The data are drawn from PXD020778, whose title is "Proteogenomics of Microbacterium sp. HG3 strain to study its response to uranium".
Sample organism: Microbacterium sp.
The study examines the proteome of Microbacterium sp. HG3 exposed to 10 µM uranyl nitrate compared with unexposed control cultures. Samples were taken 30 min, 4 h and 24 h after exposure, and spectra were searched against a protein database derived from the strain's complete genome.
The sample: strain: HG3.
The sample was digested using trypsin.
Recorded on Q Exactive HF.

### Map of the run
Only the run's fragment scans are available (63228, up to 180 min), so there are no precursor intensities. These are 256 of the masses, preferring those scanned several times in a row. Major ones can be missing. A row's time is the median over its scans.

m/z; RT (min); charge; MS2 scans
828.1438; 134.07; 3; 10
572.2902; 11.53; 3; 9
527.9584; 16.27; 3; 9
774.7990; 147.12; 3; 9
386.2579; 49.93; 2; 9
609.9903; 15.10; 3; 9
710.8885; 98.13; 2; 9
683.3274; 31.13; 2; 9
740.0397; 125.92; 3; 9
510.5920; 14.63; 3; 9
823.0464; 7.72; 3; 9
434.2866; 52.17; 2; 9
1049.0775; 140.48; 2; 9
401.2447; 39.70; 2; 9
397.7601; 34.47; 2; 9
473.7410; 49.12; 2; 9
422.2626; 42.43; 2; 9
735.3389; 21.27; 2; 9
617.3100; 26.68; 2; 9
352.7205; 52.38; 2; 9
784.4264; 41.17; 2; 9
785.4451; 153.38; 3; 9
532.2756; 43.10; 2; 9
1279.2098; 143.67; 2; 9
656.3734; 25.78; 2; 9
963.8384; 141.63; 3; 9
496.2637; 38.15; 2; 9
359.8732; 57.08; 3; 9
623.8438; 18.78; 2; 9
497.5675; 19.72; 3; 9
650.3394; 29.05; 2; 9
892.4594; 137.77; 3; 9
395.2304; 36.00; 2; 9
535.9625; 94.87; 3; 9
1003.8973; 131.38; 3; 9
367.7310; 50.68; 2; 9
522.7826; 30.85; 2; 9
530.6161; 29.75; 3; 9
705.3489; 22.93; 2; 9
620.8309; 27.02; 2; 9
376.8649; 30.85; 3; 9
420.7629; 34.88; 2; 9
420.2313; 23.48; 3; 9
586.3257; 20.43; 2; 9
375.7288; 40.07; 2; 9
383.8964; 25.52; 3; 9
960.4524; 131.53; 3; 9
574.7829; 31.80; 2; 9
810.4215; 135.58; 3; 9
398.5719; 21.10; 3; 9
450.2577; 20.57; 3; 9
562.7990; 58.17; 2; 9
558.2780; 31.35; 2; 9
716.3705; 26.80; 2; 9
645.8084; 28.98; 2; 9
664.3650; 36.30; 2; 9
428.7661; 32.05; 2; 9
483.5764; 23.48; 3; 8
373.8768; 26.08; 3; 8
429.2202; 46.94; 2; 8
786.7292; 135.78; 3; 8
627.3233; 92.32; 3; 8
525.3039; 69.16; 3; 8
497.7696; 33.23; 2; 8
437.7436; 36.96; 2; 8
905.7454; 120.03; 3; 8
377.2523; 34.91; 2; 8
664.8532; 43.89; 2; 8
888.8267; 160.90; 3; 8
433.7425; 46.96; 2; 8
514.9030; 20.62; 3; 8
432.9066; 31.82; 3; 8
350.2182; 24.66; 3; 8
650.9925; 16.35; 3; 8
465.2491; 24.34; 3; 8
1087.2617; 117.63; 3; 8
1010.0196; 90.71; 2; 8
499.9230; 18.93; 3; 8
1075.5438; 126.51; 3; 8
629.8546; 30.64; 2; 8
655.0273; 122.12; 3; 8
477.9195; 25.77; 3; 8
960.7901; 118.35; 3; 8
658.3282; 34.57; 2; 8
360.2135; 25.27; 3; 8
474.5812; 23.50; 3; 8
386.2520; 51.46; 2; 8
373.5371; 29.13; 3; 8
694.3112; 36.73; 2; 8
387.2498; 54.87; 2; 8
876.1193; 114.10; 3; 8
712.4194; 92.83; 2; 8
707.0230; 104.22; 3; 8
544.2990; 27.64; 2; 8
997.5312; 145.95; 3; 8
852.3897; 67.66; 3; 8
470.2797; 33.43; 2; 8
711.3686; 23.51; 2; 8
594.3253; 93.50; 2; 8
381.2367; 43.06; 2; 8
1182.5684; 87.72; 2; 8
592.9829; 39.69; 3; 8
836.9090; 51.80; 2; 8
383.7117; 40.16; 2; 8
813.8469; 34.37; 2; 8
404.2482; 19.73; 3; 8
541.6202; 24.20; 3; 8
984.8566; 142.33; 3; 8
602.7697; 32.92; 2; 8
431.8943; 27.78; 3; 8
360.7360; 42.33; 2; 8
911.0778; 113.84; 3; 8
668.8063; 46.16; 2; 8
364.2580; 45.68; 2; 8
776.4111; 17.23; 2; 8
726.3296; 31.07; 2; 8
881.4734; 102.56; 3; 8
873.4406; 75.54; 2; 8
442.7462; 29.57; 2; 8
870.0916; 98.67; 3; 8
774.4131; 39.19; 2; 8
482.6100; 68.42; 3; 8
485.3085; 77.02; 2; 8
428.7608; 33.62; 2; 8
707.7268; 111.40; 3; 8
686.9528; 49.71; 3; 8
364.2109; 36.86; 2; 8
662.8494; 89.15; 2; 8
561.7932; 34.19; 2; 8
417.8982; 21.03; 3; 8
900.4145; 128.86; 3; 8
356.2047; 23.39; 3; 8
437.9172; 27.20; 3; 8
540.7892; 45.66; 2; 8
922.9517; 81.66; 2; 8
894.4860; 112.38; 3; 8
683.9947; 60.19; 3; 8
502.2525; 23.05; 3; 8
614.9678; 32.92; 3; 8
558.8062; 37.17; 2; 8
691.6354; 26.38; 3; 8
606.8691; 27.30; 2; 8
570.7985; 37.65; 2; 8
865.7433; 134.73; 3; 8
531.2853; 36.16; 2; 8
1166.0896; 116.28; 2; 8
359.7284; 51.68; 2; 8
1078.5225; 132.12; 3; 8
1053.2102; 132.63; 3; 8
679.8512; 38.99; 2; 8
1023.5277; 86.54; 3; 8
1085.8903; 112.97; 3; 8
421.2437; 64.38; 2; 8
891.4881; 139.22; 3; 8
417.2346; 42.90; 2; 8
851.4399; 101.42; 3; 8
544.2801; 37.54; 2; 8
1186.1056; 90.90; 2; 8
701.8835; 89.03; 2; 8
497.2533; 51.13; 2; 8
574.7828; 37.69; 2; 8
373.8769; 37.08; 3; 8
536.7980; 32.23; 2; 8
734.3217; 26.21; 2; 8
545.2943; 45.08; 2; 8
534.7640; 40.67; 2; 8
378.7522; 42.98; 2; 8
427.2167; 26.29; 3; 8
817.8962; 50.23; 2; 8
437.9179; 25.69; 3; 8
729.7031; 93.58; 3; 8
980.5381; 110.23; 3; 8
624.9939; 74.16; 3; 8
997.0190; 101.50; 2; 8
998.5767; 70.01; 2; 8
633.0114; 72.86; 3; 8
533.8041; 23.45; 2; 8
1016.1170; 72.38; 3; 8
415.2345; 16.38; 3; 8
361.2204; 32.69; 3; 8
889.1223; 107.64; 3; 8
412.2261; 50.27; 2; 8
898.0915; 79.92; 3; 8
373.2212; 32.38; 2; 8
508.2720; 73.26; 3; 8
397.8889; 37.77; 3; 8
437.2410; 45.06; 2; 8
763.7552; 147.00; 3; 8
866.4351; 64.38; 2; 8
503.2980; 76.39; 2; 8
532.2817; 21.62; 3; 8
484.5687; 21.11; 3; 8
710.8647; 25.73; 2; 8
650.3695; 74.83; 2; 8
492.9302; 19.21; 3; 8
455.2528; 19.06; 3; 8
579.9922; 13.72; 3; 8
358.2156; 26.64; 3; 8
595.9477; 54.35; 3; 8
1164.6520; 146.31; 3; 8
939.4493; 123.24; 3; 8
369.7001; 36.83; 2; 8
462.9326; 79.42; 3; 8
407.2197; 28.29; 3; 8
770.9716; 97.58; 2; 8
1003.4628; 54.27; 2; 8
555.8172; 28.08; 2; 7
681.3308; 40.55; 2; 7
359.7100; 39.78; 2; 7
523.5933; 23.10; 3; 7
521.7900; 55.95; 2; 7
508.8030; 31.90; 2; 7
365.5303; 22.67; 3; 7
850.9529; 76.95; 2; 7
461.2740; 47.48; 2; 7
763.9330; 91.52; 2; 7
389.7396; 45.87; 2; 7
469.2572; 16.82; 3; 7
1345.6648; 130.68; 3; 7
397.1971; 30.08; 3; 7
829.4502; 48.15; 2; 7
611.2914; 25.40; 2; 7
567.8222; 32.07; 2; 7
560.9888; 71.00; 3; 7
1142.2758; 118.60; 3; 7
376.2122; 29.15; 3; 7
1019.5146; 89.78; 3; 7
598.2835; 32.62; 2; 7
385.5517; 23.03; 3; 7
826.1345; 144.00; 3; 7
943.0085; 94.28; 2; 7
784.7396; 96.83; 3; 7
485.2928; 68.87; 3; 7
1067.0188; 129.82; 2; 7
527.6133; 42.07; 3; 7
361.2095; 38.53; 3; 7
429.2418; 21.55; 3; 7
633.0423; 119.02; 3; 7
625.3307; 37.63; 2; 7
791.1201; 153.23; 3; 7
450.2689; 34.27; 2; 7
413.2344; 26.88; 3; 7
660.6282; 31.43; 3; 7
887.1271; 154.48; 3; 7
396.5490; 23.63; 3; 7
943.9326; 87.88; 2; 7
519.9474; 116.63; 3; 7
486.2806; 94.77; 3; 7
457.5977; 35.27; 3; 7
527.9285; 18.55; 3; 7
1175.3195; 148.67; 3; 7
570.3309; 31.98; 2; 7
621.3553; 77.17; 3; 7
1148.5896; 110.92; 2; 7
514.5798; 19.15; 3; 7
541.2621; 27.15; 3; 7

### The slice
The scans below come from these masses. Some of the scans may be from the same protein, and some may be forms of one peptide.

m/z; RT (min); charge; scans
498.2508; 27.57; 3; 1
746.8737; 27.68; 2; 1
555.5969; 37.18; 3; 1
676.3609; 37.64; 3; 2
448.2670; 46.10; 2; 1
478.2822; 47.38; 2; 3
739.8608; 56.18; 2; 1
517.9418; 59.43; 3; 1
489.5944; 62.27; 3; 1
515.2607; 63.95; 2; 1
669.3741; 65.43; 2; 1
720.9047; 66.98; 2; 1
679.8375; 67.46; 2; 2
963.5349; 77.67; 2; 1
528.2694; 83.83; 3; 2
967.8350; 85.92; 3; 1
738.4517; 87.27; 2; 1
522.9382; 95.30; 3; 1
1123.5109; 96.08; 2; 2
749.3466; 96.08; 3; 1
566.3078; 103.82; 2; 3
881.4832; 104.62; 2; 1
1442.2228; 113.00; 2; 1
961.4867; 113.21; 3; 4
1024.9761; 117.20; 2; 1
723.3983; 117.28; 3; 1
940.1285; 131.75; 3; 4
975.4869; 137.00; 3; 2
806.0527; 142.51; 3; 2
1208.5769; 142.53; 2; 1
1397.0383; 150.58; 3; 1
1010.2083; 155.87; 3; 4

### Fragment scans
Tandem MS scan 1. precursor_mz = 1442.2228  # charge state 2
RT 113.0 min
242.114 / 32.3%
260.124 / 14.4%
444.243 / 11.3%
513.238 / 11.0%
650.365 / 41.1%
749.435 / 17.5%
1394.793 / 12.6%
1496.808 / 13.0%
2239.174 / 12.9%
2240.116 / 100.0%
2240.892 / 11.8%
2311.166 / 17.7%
Best hit: STAIAEAPADTTEETGIQ(deam)SFIVTFNIR
P(correct): 60%
Ions assigned: 242.114 b3-H2O, 260.124 b3, 444.243 b5, 650.365 y5, 749.435 y6, 1496.808 y13, 2240.116 y20, 2311.166 y21

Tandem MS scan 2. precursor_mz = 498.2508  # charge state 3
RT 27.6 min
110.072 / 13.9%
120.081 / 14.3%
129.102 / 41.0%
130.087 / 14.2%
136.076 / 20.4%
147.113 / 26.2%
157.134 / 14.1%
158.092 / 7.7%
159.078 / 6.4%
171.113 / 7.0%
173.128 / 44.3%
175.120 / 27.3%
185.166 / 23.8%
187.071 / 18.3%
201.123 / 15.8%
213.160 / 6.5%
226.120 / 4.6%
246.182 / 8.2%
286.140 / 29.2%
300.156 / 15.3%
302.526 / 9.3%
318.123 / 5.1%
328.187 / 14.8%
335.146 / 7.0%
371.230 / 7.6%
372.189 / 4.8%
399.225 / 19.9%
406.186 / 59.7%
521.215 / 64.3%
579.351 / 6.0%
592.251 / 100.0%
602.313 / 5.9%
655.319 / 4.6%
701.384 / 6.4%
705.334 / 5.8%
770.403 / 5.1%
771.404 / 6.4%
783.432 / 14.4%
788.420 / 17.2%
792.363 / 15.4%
Best hit: SSKIEGVSIADAC(cam)R
P(correct): 99%
Ions assigned: 158.092 y1-NH3, 159.078 internal-EG-CO, 173.128 internal-SI-CO, 175.120 y1, 187.071 internal-EG, 201.123 internal-SI, 286.140 b3-NH3, 300.156 internal-IEG, 318.123 y2-NH3, 335.146 y2, 371.230 internal-KIE, 399.225 b4-NH3, 406.186 y3, 521.215 y4, 592.251 y5, 602.313 b6, 701.384 b7, 705.334 y6, 770.403 b8-H2O, 788.420 b8, 792.363 y7

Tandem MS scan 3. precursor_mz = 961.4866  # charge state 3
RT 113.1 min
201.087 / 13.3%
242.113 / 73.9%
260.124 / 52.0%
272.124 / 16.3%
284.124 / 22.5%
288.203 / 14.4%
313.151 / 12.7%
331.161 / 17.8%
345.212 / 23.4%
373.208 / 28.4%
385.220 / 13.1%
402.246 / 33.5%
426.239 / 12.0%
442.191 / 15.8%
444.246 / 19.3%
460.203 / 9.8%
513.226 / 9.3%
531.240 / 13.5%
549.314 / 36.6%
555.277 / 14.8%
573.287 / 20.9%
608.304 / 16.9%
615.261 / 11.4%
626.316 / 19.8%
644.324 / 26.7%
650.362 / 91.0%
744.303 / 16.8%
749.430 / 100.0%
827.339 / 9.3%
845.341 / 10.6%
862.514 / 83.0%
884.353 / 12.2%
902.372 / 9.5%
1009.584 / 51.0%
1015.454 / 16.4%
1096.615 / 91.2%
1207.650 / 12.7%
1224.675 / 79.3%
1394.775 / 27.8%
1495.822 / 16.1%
Best hit: STAIAEAPADTTEETGIQSFIVTFNIR
P(correct): 99%
Ions assigned: 201.087 internal-AE, 242.113 b3-H2O, 260.124 b3, 272.124 internal-AEA, 284.124 internal-PAD, 288.203 y2, 345.212 a4, 373.208 b4, 385.220 y3-NH3, 402.246 y3, 426.239 b5-H2O, 444.246 b5, 549.314 y4, 555.277 b6-H2O, 573.287 b6, 615.261 internal-PADTTE, 626.316 b7-H2O, 644.324 b7, 650.362 y5, 749.430 y6, 862.514 y7, 1009.584 y8, 1096.615 y9, 1207.650 y10-NH3, 1224.675 y10, 1394.775 y12, 1495.822 y13

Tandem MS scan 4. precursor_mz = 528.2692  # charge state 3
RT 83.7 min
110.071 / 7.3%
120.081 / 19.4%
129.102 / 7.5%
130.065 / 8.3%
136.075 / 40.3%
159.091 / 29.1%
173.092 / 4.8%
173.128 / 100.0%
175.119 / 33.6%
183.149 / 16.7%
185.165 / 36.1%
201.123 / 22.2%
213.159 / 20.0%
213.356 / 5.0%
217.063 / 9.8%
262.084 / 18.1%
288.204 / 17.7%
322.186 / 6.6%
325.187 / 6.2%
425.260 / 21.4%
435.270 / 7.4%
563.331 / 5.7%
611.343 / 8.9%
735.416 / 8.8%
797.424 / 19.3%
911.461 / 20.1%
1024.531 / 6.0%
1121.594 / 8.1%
Best hit: SLM(ox)NPLNWWHLR
P(correct): 99%
Ions assigned: 110.071 immonium H, 159.091 immonium W, 173.128 a2, 175.119 y1, 201.123 b2, 262.084 internal-M(ox)N, 288.204 y2, 325.187 internal-NPL, 425.260 y3, 611.343 y4, 797.424 y5, 911.461 y6, 1024.531 y7, 1121.594 y8

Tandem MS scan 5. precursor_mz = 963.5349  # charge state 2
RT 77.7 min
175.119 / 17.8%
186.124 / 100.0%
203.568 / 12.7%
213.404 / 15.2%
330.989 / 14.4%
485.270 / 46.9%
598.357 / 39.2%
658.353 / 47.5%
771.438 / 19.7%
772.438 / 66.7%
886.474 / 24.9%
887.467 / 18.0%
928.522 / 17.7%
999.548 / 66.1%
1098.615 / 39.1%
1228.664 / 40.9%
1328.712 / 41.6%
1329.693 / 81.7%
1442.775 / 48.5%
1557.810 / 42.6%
Best hit: LAGKDITEVLDLPVSEAR
P(correct): 90%
Ions assigned: 175.119 y1, 186.124 internal-GK, 485.270 b5, 598.357 b6, 658.353 y6, 771.438 y7, 999.548 y9, 1098.615 y10, 1328.712 y12

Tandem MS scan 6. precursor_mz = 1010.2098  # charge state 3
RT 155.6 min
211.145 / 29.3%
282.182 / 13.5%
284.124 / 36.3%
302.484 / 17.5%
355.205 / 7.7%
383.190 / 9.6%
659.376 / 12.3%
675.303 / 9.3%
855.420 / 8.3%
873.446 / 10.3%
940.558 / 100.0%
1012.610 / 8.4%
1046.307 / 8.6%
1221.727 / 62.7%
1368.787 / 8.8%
Best hit: EYPADVLPLFVAETDFPLAPAITAALQR
P(correct): 60%
Ions assigned: 211.145 internal-LP, 282.182 internal-PLA, 284.124 internal-PAD, 383.190 internal-PADV, 659.376 y6, 675.303 b6, 940.558 y9, 1221.727 y12, 1368.787 y13

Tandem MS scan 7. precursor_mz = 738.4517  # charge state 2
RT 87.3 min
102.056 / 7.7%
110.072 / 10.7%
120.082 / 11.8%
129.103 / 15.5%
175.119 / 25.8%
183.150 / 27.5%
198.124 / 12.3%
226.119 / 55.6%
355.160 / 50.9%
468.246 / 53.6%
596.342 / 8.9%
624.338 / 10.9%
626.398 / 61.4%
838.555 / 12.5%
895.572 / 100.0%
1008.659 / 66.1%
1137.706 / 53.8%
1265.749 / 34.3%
Best hit: LPQELGVIPAAVLR
P(correct): 99%
Ions assigned: 102.056 immonium E, 175.119 y1, 183.150 a2, 198.124 internal-PQ-CO, 226.119 internal-PQ, 355.160 internal-PQE, 468.246 b4, 624.338 internal-PQELGV, 626.398 y6, 838.555 y8, 895.572 y9, 1008.659 y10, 1137.706 y11, 1265.749 y12

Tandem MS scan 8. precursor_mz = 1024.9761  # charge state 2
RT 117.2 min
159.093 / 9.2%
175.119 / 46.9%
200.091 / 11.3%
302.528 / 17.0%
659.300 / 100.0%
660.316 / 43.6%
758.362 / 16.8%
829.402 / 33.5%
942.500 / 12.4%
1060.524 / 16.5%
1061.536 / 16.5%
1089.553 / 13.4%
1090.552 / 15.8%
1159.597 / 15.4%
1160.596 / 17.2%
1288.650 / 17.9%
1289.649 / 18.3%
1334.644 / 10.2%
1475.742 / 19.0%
Best hit: ASDN(deam)WWQAFLAVPEEER
P(correct): 50%
Also possible: ASDNWWQAFLAVPEEER with an M+1 precursor 35%
Ions assigned, assuming the first: 159.093 immonium W, 175.119 y1, 659.300 y5, 758.362 y6, 829.402 y7, 942.500 y8, 1089.553 y9, 1090.552 y9 isotope, 1160.596 y10, 1288.650 y11, 1289.649 y11 isotope

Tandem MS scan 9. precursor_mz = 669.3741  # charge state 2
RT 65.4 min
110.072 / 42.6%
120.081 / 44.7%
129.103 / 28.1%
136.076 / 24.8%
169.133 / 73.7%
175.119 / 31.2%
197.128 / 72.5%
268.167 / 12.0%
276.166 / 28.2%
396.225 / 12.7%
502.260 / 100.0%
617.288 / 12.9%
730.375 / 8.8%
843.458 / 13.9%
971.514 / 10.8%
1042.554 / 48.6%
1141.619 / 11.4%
Best hit: VPVAQLLDPETR
P(correct): 99%
Ions assigned: 169.133 a2, 175.119 y1, 197.128 b2, 268.167 internal-PVA, 276.166 y2, 396.225 internal-PVAQ, 502.260 y4, 617.288 y5, 730.375 y6, 843.458 y7, 971.514 y8, 1042.554 y9, 1141.619 y10

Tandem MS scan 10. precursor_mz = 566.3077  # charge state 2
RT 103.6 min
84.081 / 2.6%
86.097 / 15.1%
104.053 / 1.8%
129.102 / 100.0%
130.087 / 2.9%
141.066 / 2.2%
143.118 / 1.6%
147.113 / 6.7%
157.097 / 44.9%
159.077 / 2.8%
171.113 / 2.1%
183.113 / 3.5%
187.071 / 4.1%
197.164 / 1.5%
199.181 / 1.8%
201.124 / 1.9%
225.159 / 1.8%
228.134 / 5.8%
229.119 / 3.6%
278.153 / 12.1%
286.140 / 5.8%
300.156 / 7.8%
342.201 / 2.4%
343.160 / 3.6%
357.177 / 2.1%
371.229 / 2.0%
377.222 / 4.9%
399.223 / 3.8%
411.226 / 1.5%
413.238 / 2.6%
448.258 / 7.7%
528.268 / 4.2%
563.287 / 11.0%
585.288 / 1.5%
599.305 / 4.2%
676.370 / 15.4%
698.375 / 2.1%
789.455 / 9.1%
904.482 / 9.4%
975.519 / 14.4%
Best hit: GVADLLDAVMK
P(correct): 99%
Ions assigned: 84.081 immonium K-NH3, 86.097 immonium L/I, 104.053 immonium M, 129.102 a2, 130.087 y1-NH3, 143.118 internal-VA-CO, 147.113 y1, 157.097 b2, 159.077 internal-AD-CO, 171.113 internal-VA, 187.071 internal-AD, 201.124 internal-DL-CO, 228.134 b3, 229.119 internal-DL, 278.153 y2, 286.140 internal-VAD, 300.156 internal-ADL, 342.201 internal-DLL, 343.160 b4, 377.222 y3, 399.223 internal-VADL, 413.238 internal-ADLL, 448.258 y4, 563.287 y5, 676.370 y6, 789.455 y7, 904.482 y8, 975.519 y9

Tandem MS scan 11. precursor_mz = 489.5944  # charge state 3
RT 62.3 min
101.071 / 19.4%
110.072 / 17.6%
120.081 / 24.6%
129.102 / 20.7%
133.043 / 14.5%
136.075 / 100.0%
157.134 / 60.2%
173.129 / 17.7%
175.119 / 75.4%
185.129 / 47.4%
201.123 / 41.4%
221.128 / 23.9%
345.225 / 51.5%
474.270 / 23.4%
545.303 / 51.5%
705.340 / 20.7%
Best hit: LATVLYTC(cam)AEGLR
P(correct): 99%
Ions assigned: 133.043 immonium C(cam), 136.075 immonium Y, 157.134 a2, 173.129 internal-TV-CO, 175.119 y1, 185.129 b2, 201.123 internal-TV, 345.225 y3, 474.270 y4, 545.303 y5, 705.340 y6

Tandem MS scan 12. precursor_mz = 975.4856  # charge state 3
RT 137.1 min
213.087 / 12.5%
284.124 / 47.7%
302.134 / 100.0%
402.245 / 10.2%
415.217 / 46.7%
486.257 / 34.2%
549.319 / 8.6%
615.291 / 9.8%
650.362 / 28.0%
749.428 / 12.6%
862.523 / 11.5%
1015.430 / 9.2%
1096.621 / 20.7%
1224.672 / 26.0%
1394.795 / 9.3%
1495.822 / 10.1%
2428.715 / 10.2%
Against scan 3, this peptide measures about 42.00 Da heavier. Recurring here: that scan's y3, y4, y5, y6, y7, y9, y10 and y13. Moved by the same mass: that scan's b6 to 615.291.
Best hit: (ac)-STAIAEAPADTTEETGIQSFIVTFNIR
P(correct): 99%
Ions assigned: 213.087 b2-H2O, 284.124 b3-H2O, 302.134 b3, 402.245 y3, 415.217 b4, 486.257 b5, 549.319 y4, 615.291 b6, 650.362 y5, 749.428 y6, 862.523 y7, 1096.621 y9, 1224.672 y10, 1495.822 y13

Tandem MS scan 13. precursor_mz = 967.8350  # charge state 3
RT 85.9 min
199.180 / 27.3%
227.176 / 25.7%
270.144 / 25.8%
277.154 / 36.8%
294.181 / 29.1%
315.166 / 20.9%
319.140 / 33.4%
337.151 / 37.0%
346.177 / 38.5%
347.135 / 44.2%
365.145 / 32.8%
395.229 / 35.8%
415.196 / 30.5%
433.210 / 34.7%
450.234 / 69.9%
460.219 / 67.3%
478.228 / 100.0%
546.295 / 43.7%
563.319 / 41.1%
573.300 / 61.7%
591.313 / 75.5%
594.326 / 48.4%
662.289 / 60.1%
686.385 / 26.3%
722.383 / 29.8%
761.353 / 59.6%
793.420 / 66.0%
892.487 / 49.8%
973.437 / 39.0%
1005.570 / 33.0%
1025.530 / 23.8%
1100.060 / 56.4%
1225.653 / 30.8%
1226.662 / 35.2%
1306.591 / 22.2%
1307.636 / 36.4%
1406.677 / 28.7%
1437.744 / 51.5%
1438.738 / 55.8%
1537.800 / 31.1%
Best hit: GGSYLILPPGHTGDVPDGYLVAQAQTFK
P(correct): 90%
Ions assigned: 199.180 internal-LI-CO, 227.176 internal-LI, 277.154 y2-NH3, 294.181 y2, 337.151 a4, 347.135 b4-H2O, 365.145 b4, 395.229 y3, 450.234 a5, 460.219 b5-H2O, 478.228 b5, 563.319 a6, 573.300 b6-H2O, 591.313 b6, 594.326 y5, 686.385 b7-H2O, 722.383 y6, 793.420 y7, 892.487 y8, 1005.570 y9, 1225.653 y11, 1226.662 y11 isotope, 1437.744 y13, 1438.738 y13 isotope

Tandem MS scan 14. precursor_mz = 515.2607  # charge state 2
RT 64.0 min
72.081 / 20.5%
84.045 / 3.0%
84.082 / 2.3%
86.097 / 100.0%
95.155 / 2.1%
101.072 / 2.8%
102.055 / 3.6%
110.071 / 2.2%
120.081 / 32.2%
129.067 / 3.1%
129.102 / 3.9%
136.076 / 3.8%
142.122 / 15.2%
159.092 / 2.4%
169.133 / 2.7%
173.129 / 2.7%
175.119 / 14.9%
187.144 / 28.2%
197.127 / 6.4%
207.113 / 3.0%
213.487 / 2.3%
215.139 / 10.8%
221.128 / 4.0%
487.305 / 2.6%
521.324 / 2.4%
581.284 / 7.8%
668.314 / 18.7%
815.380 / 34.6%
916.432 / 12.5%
Best hit: ITFSGYWR
P(correct): 99%
Ions assigned: 86.097 immonium L/I, 120.081 immonium F, 136.076 immonium Y, 159.092 immonium W, 175.119 y1, 187.144 a2, 197.127 b2-H2O, 215.139 b2, 581.284 y4, 668.314 y5, 815.380 y6, 916.432 y7

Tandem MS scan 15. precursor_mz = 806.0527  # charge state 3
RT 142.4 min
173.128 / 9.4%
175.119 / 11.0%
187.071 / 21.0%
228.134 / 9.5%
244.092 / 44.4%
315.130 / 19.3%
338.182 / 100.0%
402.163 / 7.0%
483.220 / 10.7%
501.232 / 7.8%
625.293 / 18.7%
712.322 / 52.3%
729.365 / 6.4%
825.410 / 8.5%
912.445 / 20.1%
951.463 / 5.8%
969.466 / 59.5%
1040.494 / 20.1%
Best hit: DAGASVVQLFDSWAGSLSTADYR
P(correct): 99%
Ions assigned: 175.119 y1, 187.071 b2, 228.134 internal-VQ, 244.092 b3, 315.130 b4, 338.182 y2, 402.163 b5, 483.220 b6-H2O, 501.232 b6, 625.293 y5, 712.322 y6, 825.410 y7, 912.445 y8, 951.463 y9-H2O, 969.466 y9, 1040.494 y10

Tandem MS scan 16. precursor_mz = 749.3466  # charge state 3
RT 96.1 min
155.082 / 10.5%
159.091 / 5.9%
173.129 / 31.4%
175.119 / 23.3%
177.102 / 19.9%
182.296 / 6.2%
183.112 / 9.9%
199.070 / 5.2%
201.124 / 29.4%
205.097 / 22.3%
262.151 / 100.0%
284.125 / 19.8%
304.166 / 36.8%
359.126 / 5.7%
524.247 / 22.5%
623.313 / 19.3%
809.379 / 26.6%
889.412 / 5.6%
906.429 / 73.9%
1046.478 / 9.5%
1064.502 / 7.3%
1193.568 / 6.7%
Best hit: VTFGGDELSEFGTPGEVFDSR
P(correct): 90%
Ions assigned: 155.082 internal-PG, 173.129 a2, 175.119 y1, 177.102 internal-FG-CO, 183.112 b2-H2O, 201.124 b2, 205.097 internal-FG, 262.151 y2, 284.125 internal-PGE, 524.247 y4, 623.313 y5, 809.379 y7, 889.412 y8-NH3, 906.429 b9, 1064.502 y10, 1193.568 y11-H2O

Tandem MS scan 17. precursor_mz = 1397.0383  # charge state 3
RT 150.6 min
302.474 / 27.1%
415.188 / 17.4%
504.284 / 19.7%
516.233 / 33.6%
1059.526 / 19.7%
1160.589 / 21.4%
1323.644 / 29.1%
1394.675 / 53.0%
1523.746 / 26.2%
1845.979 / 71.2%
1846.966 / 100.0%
Best hit: TDDAIIYTYTDEAPALATASFLPIIQAYTGQAGIEVETR
P(correct): 60%
Ions assigned: 504.284 y4, 516.233 b5, 1059.526 y10, 1160.589 y11, 1323.644 y12, 1394.675 y13, 1845.979 y17

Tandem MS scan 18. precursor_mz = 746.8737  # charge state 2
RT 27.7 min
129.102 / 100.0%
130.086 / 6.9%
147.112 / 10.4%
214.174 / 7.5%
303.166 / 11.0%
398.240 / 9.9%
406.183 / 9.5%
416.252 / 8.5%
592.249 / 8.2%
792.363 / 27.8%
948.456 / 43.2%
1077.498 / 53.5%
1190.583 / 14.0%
The same neutral mass as scan 2, in a different charge state and at about the same time. Shared peaks include scan 2's y3, y5 and y7.
Best hit: SSKIEGVSIADAC(cam)R
P(correct): 90%
Ions assigned: 303.166 b3, 398.240 b4-H2O, 406.183 y3, 416.252 b4, 592.249 y5, 792.363 y7, 948.456 y9, 1077.498 y10, 1190.583 y11

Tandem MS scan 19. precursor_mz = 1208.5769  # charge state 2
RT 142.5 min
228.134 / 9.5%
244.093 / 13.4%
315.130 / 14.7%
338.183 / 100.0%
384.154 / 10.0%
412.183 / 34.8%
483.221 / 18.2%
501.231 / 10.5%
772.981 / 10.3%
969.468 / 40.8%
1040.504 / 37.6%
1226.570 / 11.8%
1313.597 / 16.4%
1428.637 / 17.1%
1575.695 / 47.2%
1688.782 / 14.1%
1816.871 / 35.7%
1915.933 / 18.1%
Same neutral mass as scan 15, at another charge and at about the same time. Recurring here: that scan's b3, b4, b6, y2, y9 and y10.
Best hit: DAGASVVQLFDSWAGSLSTADYR
P(correct): 99%
Ions assigned: 228.134 internal-VQ, 244.093 b3, 315.130 b4, 338.183 y2, 384.154 b5-H2O, 483.221 b6-H2O, 501.231 b6, 969.468 y9, 1040.504 y10, 1226.570 y11, 1313.597 y12, 1428.637 y13, 1575.695 y14, 1688.782 y15, 1816.871 y16, 1915.933 y17

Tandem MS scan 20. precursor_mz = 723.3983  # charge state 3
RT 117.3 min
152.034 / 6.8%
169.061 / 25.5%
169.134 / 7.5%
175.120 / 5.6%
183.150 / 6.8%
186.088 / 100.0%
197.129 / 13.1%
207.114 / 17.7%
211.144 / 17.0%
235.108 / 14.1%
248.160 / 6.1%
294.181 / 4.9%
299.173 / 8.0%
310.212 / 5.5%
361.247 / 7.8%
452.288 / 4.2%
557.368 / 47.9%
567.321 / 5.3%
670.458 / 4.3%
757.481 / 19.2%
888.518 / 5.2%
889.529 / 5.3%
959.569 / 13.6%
Best hit: GQIPLLQDC(cam)LAAMSIPVLTK
P(correct): 90%
Ions assigned: 169.061 b2-NH3, 169.134 internal-PV-CO, 183.150 internal-IP-CO, 186.088 b2, 197.129 internal-PV, 211.144 internal-IP, 248.160 y2, 299.173 b3, 310.212 internal-IPV, 361.247 y3, 452.288 internal-QIPL, 557.368 y5, 670.458 y6, 757.481 y7, 888.518 y8, 889.529 y8 isotope, 959.569 y9

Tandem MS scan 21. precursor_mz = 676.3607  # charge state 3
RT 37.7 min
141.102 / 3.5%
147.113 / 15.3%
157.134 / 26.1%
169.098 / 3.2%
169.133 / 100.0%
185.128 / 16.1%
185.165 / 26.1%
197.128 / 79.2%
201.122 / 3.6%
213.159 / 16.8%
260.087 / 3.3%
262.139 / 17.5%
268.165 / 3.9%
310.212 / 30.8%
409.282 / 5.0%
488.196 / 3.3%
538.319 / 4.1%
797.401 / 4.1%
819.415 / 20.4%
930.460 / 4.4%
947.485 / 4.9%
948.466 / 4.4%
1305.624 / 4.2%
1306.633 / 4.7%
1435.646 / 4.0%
Best hit: IAPVLVESGDVQGGKESVDK
P(correct): 90%
Ions assigned: 147.113 y1, 157.134 a2, 185.128 b2, 260.087 internal-SGD, 262.139 y2, 268.165 internal-APV, 310.212 internal-PVL, 409.282 internal-PVLV, 538.319 internal-PVLVE, 819.415 y8, 930.460 y9-NH3, 947.485 y9, 1305.624 y13, 1306.633 y13 isotope

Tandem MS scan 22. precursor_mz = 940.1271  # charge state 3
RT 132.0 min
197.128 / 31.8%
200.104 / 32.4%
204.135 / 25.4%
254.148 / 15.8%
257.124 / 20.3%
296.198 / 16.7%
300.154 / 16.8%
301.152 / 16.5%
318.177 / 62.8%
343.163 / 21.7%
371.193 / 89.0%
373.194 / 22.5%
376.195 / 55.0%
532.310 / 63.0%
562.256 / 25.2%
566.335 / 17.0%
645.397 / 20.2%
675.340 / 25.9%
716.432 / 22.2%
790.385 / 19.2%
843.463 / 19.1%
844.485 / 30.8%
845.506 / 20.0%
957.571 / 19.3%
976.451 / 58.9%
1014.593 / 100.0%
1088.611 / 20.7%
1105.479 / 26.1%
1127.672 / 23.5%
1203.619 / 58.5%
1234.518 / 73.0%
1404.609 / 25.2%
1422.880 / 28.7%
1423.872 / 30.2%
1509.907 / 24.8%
Best hit: none found

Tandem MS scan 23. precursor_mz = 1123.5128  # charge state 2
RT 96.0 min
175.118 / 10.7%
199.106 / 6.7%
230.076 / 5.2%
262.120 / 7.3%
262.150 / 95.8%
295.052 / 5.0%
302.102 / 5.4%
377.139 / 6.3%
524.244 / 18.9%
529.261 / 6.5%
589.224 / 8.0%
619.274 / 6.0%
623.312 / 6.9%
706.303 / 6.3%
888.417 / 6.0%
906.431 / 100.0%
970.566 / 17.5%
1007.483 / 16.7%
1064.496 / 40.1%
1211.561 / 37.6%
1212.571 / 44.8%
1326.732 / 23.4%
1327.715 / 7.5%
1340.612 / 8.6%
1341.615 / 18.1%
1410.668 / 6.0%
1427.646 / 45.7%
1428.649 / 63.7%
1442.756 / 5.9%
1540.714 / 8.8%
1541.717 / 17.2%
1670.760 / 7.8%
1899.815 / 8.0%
The same neutral mass as scan 16, in a different charge state and at about the same time. Shared peaks include scan 16's b9, y1, y2, y4, y5 and y10.
Best hit: VTFGGDELSEFGTPGEVFDSR
P(correct): 99%
Ions assigned: 175.118 y1, 199.106 internal-TP, 230.076 internal-GGD, 262.120 internal-FGG, 262.150 y2, 524.244 y4, 623.312 y5, 706.303 b7, 888.417 b9-H2O, 906.431 b9, 1007.483 y9, 1064.496 y10, 1211.561 y11, 1212.571 y11 isotope, 1340.612 b13, 1427.646 y13, 1428.649 y13 isotope, 1540.714 y14

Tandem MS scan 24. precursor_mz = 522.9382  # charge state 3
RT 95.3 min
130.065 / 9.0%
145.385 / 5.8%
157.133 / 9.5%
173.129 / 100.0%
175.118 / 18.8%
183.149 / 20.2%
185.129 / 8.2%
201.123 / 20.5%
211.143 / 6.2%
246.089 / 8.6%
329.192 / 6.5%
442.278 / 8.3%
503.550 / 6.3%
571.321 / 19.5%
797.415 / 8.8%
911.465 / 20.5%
Relative to scan 4, this peptide measures about 15.99 Da lighter. Shared peaks include scan 4's b2, y1, y5 and y6.
Best hit: SLMNPLNWWHLR
P(correct): 90%
Ions assigned: 173.129 a2, 175.118 y1, 183.149 internal-PL-CO, 201.123 b2, 211.143 internal-PL, 246.089 internal-MN, 797.415 y5, 911.465 y6

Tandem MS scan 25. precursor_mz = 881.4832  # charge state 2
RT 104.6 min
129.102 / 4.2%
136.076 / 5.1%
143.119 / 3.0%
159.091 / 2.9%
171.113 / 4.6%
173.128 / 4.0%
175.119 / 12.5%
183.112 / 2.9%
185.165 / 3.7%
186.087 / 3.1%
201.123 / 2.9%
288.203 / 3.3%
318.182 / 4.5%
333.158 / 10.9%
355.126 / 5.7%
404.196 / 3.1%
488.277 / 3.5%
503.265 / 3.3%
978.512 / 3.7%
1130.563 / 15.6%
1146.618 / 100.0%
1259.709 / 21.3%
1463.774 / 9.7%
Best hit: VAQGFLPAEFTLAELR
P(correct): 99%
Ions assigned: 143.119 a2, 171.113 b2, 175.119 y1, 186.087 internal-QG, 288.203 y2, 318.182 internal-GFL, 333.158 internal-QGF, 404.196 internal-AQGF, 488.277 y4, 503.265 b5, 978.512 y8, 1146.618 y10, 1259.709 y11, 1463.774 y13

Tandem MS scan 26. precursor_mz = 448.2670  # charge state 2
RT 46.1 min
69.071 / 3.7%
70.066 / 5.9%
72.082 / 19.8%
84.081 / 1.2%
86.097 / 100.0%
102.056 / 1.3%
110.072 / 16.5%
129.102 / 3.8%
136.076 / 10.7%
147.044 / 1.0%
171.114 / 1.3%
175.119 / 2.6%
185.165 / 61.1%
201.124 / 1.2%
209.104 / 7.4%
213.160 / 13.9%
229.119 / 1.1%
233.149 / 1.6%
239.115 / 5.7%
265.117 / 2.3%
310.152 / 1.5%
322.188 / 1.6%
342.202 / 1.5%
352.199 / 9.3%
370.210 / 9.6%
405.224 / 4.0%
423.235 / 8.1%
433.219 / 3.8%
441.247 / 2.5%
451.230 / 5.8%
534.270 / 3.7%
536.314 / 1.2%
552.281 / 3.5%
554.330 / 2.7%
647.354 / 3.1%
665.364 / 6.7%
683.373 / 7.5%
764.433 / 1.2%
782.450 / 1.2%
Best hit: IVELAHTI
P(correct): 99%
Ions assigned: 72.082 immonium V, 86.097 immonium L/I, 102.056 immonium E, 110.072 immonium H, 185.165 a2, 201.124 internal-VE-CO, 209.104 internal-AH, 213.160 b2, 229.119 internal-VE, 233.149 y2, 239.115 internal-HT, 310.152 internal-AHT, 322.188 internal-LAH, 342.202 b3, 352.199 y3-H2O, 370.210 y3, 423.235 y4-H2O, 441.247 y4, 451.230 internal-ELAH, 536.314 y5-H2O, 554.330 y5, 665.364 y6-H2O, 683.373 y6, 764.433 b7, 782.450 y7

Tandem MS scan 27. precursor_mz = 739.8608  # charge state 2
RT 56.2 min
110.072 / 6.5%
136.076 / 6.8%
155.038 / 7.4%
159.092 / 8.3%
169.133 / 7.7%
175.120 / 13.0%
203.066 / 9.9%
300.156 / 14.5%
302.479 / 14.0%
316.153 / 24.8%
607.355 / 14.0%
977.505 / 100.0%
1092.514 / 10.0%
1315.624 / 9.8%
Best hit: SDLADPGTDGYVLR
P(correct): 90%
Ions assigned: 136.076 immonium Y, 175.120 y1, 203.066 b2, 300.156 internal-DLA, 316.153 b3, 607.355 y5, 977.505 y9, 1092.514 y10

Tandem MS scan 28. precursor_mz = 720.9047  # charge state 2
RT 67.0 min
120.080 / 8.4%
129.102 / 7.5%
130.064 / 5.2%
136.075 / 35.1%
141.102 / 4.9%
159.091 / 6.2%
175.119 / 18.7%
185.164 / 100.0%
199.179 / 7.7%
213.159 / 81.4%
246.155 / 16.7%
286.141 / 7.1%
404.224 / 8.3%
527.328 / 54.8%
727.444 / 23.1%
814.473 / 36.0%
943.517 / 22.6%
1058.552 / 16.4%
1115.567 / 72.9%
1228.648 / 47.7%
Best hit: VIIGDESSLPAIAR
P(correct): 99%
Ions assigned: 175.119 y1, 185.164 a2, 213.159 b2, 246.155 y2, 286.141 internal-IGD, 527.328 y5, 727.444 y7, 814.473 y8, 943.517 y9, 1058.552 y10, 1115.567 y11, 1228.648 y12

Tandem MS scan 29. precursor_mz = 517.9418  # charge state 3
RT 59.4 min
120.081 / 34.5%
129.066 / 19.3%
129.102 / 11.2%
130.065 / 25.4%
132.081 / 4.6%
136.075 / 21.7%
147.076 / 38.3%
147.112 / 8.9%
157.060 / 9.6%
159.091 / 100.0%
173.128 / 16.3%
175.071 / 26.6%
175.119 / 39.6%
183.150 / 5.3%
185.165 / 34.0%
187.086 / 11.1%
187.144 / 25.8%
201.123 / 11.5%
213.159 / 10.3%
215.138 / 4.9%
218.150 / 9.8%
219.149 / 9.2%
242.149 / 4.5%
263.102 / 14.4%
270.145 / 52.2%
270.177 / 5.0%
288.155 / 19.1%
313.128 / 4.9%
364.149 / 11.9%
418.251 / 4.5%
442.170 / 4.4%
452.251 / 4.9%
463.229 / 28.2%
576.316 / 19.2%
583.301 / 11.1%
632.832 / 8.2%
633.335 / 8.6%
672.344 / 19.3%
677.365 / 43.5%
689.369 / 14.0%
Best hit: SSLVFDTIAAESRR
P(correct): 99%
Ions assigned: 120.081 immonium F, 147.076 a2, 157.060 b2-H2O, 175.071 b2, 175.119 y1, 270.145 b3-H2O, 288.155 b3, 364.149 internal-FDT, 418.251 y3, 452.251 y8++, 583.301 y10++, 632.832 y11++, 633.335 y11++ isotope, 672.344 y6-NH3, 689.369 y6

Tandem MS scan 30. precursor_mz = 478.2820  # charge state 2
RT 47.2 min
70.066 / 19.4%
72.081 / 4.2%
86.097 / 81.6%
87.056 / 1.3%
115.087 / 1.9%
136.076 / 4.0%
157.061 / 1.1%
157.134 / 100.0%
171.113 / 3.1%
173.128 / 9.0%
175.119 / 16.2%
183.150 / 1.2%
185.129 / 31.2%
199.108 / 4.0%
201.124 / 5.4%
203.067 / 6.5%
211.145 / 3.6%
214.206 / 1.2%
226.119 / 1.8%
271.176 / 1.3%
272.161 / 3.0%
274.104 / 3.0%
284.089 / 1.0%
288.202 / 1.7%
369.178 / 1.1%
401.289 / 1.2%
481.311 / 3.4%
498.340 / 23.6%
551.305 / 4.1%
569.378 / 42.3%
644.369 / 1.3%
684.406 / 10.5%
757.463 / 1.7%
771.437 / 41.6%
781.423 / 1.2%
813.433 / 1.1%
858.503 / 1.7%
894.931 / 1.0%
Best hit: ALSDAPLLR
P(correct): 99%
Ions assigned: 70.066 immonium P, 86.097 immonium L/I, 157.134 a2, 173.128 internal-LS-CO, 175.119 y1, 183.150 internal-PL-CO, 185.129 b2, 201.124 internal-LS, 203.067 internal-SD, 211.145 internal-PL, 271.176 y2-NH3, 272.161 b3, 274.104 internal-SDA, 288.202 y2, 369.178 b4-H2O, 401.289 y3, 481.311 y4-NH3, 498.340 y4, 569.378 y5, 684.406 y6, 771.437 y7

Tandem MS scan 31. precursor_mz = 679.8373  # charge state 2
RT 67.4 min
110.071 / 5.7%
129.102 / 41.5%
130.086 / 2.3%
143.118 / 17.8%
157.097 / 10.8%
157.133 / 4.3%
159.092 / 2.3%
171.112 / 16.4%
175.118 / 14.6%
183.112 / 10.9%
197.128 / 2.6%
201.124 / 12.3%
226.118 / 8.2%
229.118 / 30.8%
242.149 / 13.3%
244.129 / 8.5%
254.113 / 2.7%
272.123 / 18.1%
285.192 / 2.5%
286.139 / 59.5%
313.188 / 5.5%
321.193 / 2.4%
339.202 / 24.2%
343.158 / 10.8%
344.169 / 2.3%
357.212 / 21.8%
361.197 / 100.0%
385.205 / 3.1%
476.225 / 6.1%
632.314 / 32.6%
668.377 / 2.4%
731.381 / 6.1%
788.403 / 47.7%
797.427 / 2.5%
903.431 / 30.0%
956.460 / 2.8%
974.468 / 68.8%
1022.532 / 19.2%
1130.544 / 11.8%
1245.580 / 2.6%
Best hit: LDGVADGVGVDWR
P(correct): 99%
Ions assigned: 129.102 internal-GV-CO, 143.118 internal-VA-CO, 157.097 internal-GV, 159.092 immonium W, 171.112 internal-VA, 175.118 y1, 201.124 a2, 229.118 b2, 272.123 internal-DGV, 286.139 b3, 313.188 internal-GVGV, 343.158 internal-DGVA, 344.169 y2-NH3, 357.212 a4, 361.197 y2, 385.205 b4, 476.225 y3, 632.314 y5, 731.381 y6, 788.403 y7, 903.431 y8, 956.460 y9-H2O, 974.468 y9, 1245.580 y12

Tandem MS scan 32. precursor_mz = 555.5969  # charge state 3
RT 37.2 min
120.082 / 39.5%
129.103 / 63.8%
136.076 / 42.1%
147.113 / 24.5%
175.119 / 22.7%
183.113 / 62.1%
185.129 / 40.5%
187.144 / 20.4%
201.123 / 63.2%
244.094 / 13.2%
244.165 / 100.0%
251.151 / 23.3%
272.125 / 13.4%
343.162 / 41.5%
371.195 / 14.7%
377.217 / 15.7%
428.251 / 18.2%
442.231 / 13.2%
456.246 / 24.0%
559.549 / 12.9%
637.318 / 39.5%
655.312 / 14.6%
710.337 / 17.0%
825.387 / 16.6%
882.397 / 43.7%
Best hit: LHGFAEANGMTYEPK
P(correct): 90%
Ions assigned: 120.082 immonium F, 129.103 y1-H2O, 136.076 immonium Y, 147.113 y1, 244.165 y2, 251.151 b2, 272.125 internal-AEA, 637.318 y5, 655.312 b6, 825.387 y7

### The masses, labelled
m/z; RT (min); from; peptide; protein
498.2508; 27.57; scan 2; SSKIEGVSIADAC(cam)R; Excinuclease ABC subunit UvrA (A0ACD4BBH0)
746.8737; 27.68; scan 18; SSKIEGVSIADAC(cam)R; Excinuclease ABC subunit UvrA (A0ACD4BBH0)
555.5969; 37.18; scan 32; LHGFAEANGMTYEPK; -
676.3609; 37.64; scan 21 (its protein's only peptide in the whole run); IAPVLVESGDVQGGKESVDK; Putative aliphatic sulfonates-binding protein (A0AAJ6ASA5) (rests on one peptide)
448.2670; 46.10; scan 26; IVELAHTI; hemE
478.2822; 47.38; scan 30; ALSDAPLLR; hemE
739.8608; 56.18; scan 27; SDLADPGTDGYVLR; -
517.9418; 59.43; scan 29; SSLVFDTIAAESRR; Excinuclease ABC subunit UvrA (A0ACD4BBH0)
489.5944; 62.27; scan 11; LATVLYTC(cam)AEGLR; -
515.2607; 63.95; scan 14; ITFSGYWR; Siderophore-interacting protein (A0AAJ5VBW0)
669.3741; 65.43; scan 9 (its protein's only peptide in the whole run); VPVAQLLDPETR; CoA pyrophosphatase (A0AAD3ZXI4) (rests on one peptide)
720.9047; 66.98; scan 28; VIIGDESSLPAIAR; a variant or close relative of Siderophore-interacting protein (A0AAJ5VBW0)
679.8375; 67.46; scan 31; LDGVADGVGVDWR; hemE
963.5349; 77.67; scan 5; LAGKDITEVLDLPVSEAR; Excinuclease ABC subunit UvrA (A0ACD4BBH0)
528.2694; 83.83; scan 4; SLM(ox)NPLNWWHLR; Histidine phosphatase family protein (A0A4Y4B5Z6)
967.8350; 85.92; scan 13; GGSYLILPPGHTGDVPDGYLVAQAQTFK; -
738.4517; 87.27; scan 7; LPQELGVIPAAVLR; -
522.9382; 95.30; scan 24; SLMNPLNWWHLR; Histidine phosphatase family protein (A0A4Y4B5Z6)
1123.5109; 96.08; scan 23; VTFGGDELSEFGTPGEVFDSR; Siderophore-interacting protein (A0AAJ5VC26)
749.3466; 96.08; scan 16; VTFGGDELSEFGTPGEVFDSR; Siderophore-interacting protein (A0AAJ5VC26)
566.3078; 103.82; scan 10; GVADLLDAVMK; -
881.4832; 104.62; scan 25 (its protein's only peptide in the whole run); VAQGFLPAEFTLAELR; ADP-ribose pyrophosphatase (A0A4Y4B853) (rests on one peptide)
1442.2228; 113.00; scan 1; STAIAEAPADTTEETGIQ(deam)SFIVTFNIR (uncertain); -
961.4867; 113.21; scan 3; STAIAEAPADTTEETGIQSFIVTFNIR; -
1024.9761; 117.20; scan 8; ASDN(deam)WWQAFLAVPEEER (uncertain); Siderophore-interacting protein (A0AAJ5VC26)
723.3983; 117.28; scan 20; GQIPLLQDC(cam)LAAMSIPVLTK; -
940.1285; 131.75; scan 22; no label; -
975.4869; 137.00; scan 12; (ac)-STAIAEAPADTTEETGIQSFIVTFNIR; -
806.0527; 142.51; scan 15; DAGASVVQLFDSWAGSLSTADYR; hemE
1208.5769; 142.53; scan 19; DAGASVVQLFDSWAGSLSTADYR; hemE
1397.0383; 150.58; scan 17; TDDAIIYTYTDEAPALATASFLPIIQAYTGQAGIEVETR (uncertain); -
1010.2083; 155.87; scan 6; EYPADVLPLFVAETDFPLAPAITAALQR (uncertain); -

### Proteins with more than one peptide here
- Scans 2, 5, 18 and 29: 3 peptides of Excinuclease ABC subunit UvrA (NMQ05_09100, A0ACD4BBH0, Microbacterium maritypicum). These scans cover residues 48-61, 303-316 and 622-639 of its 785 residues.
- Scans 8, 16 and 23: 2 peptides of Siderophore-interacting protein (PWF71_01910, A0AAJ5VC26, Microbacterium maritypicum). These scans cover residues 33-53 and 71-87 of its 320 residues.
- Scans 14 and 28: 2 peptides of Siderophore-interacting protein (PWF71_01620, A0AAJ5VBW0, Microbacterium maritypicum) or of its close relatives.
- Scans 15, 19, 26, 30 and 31: 4 peptides of Uroporphyrinogen decarboxylase (hemE, A0ACD4B4V2, Microbacterium maritypicum). These scans cover residues 2-10, 196-218, 252-264 and 333-340 of its 340 residues.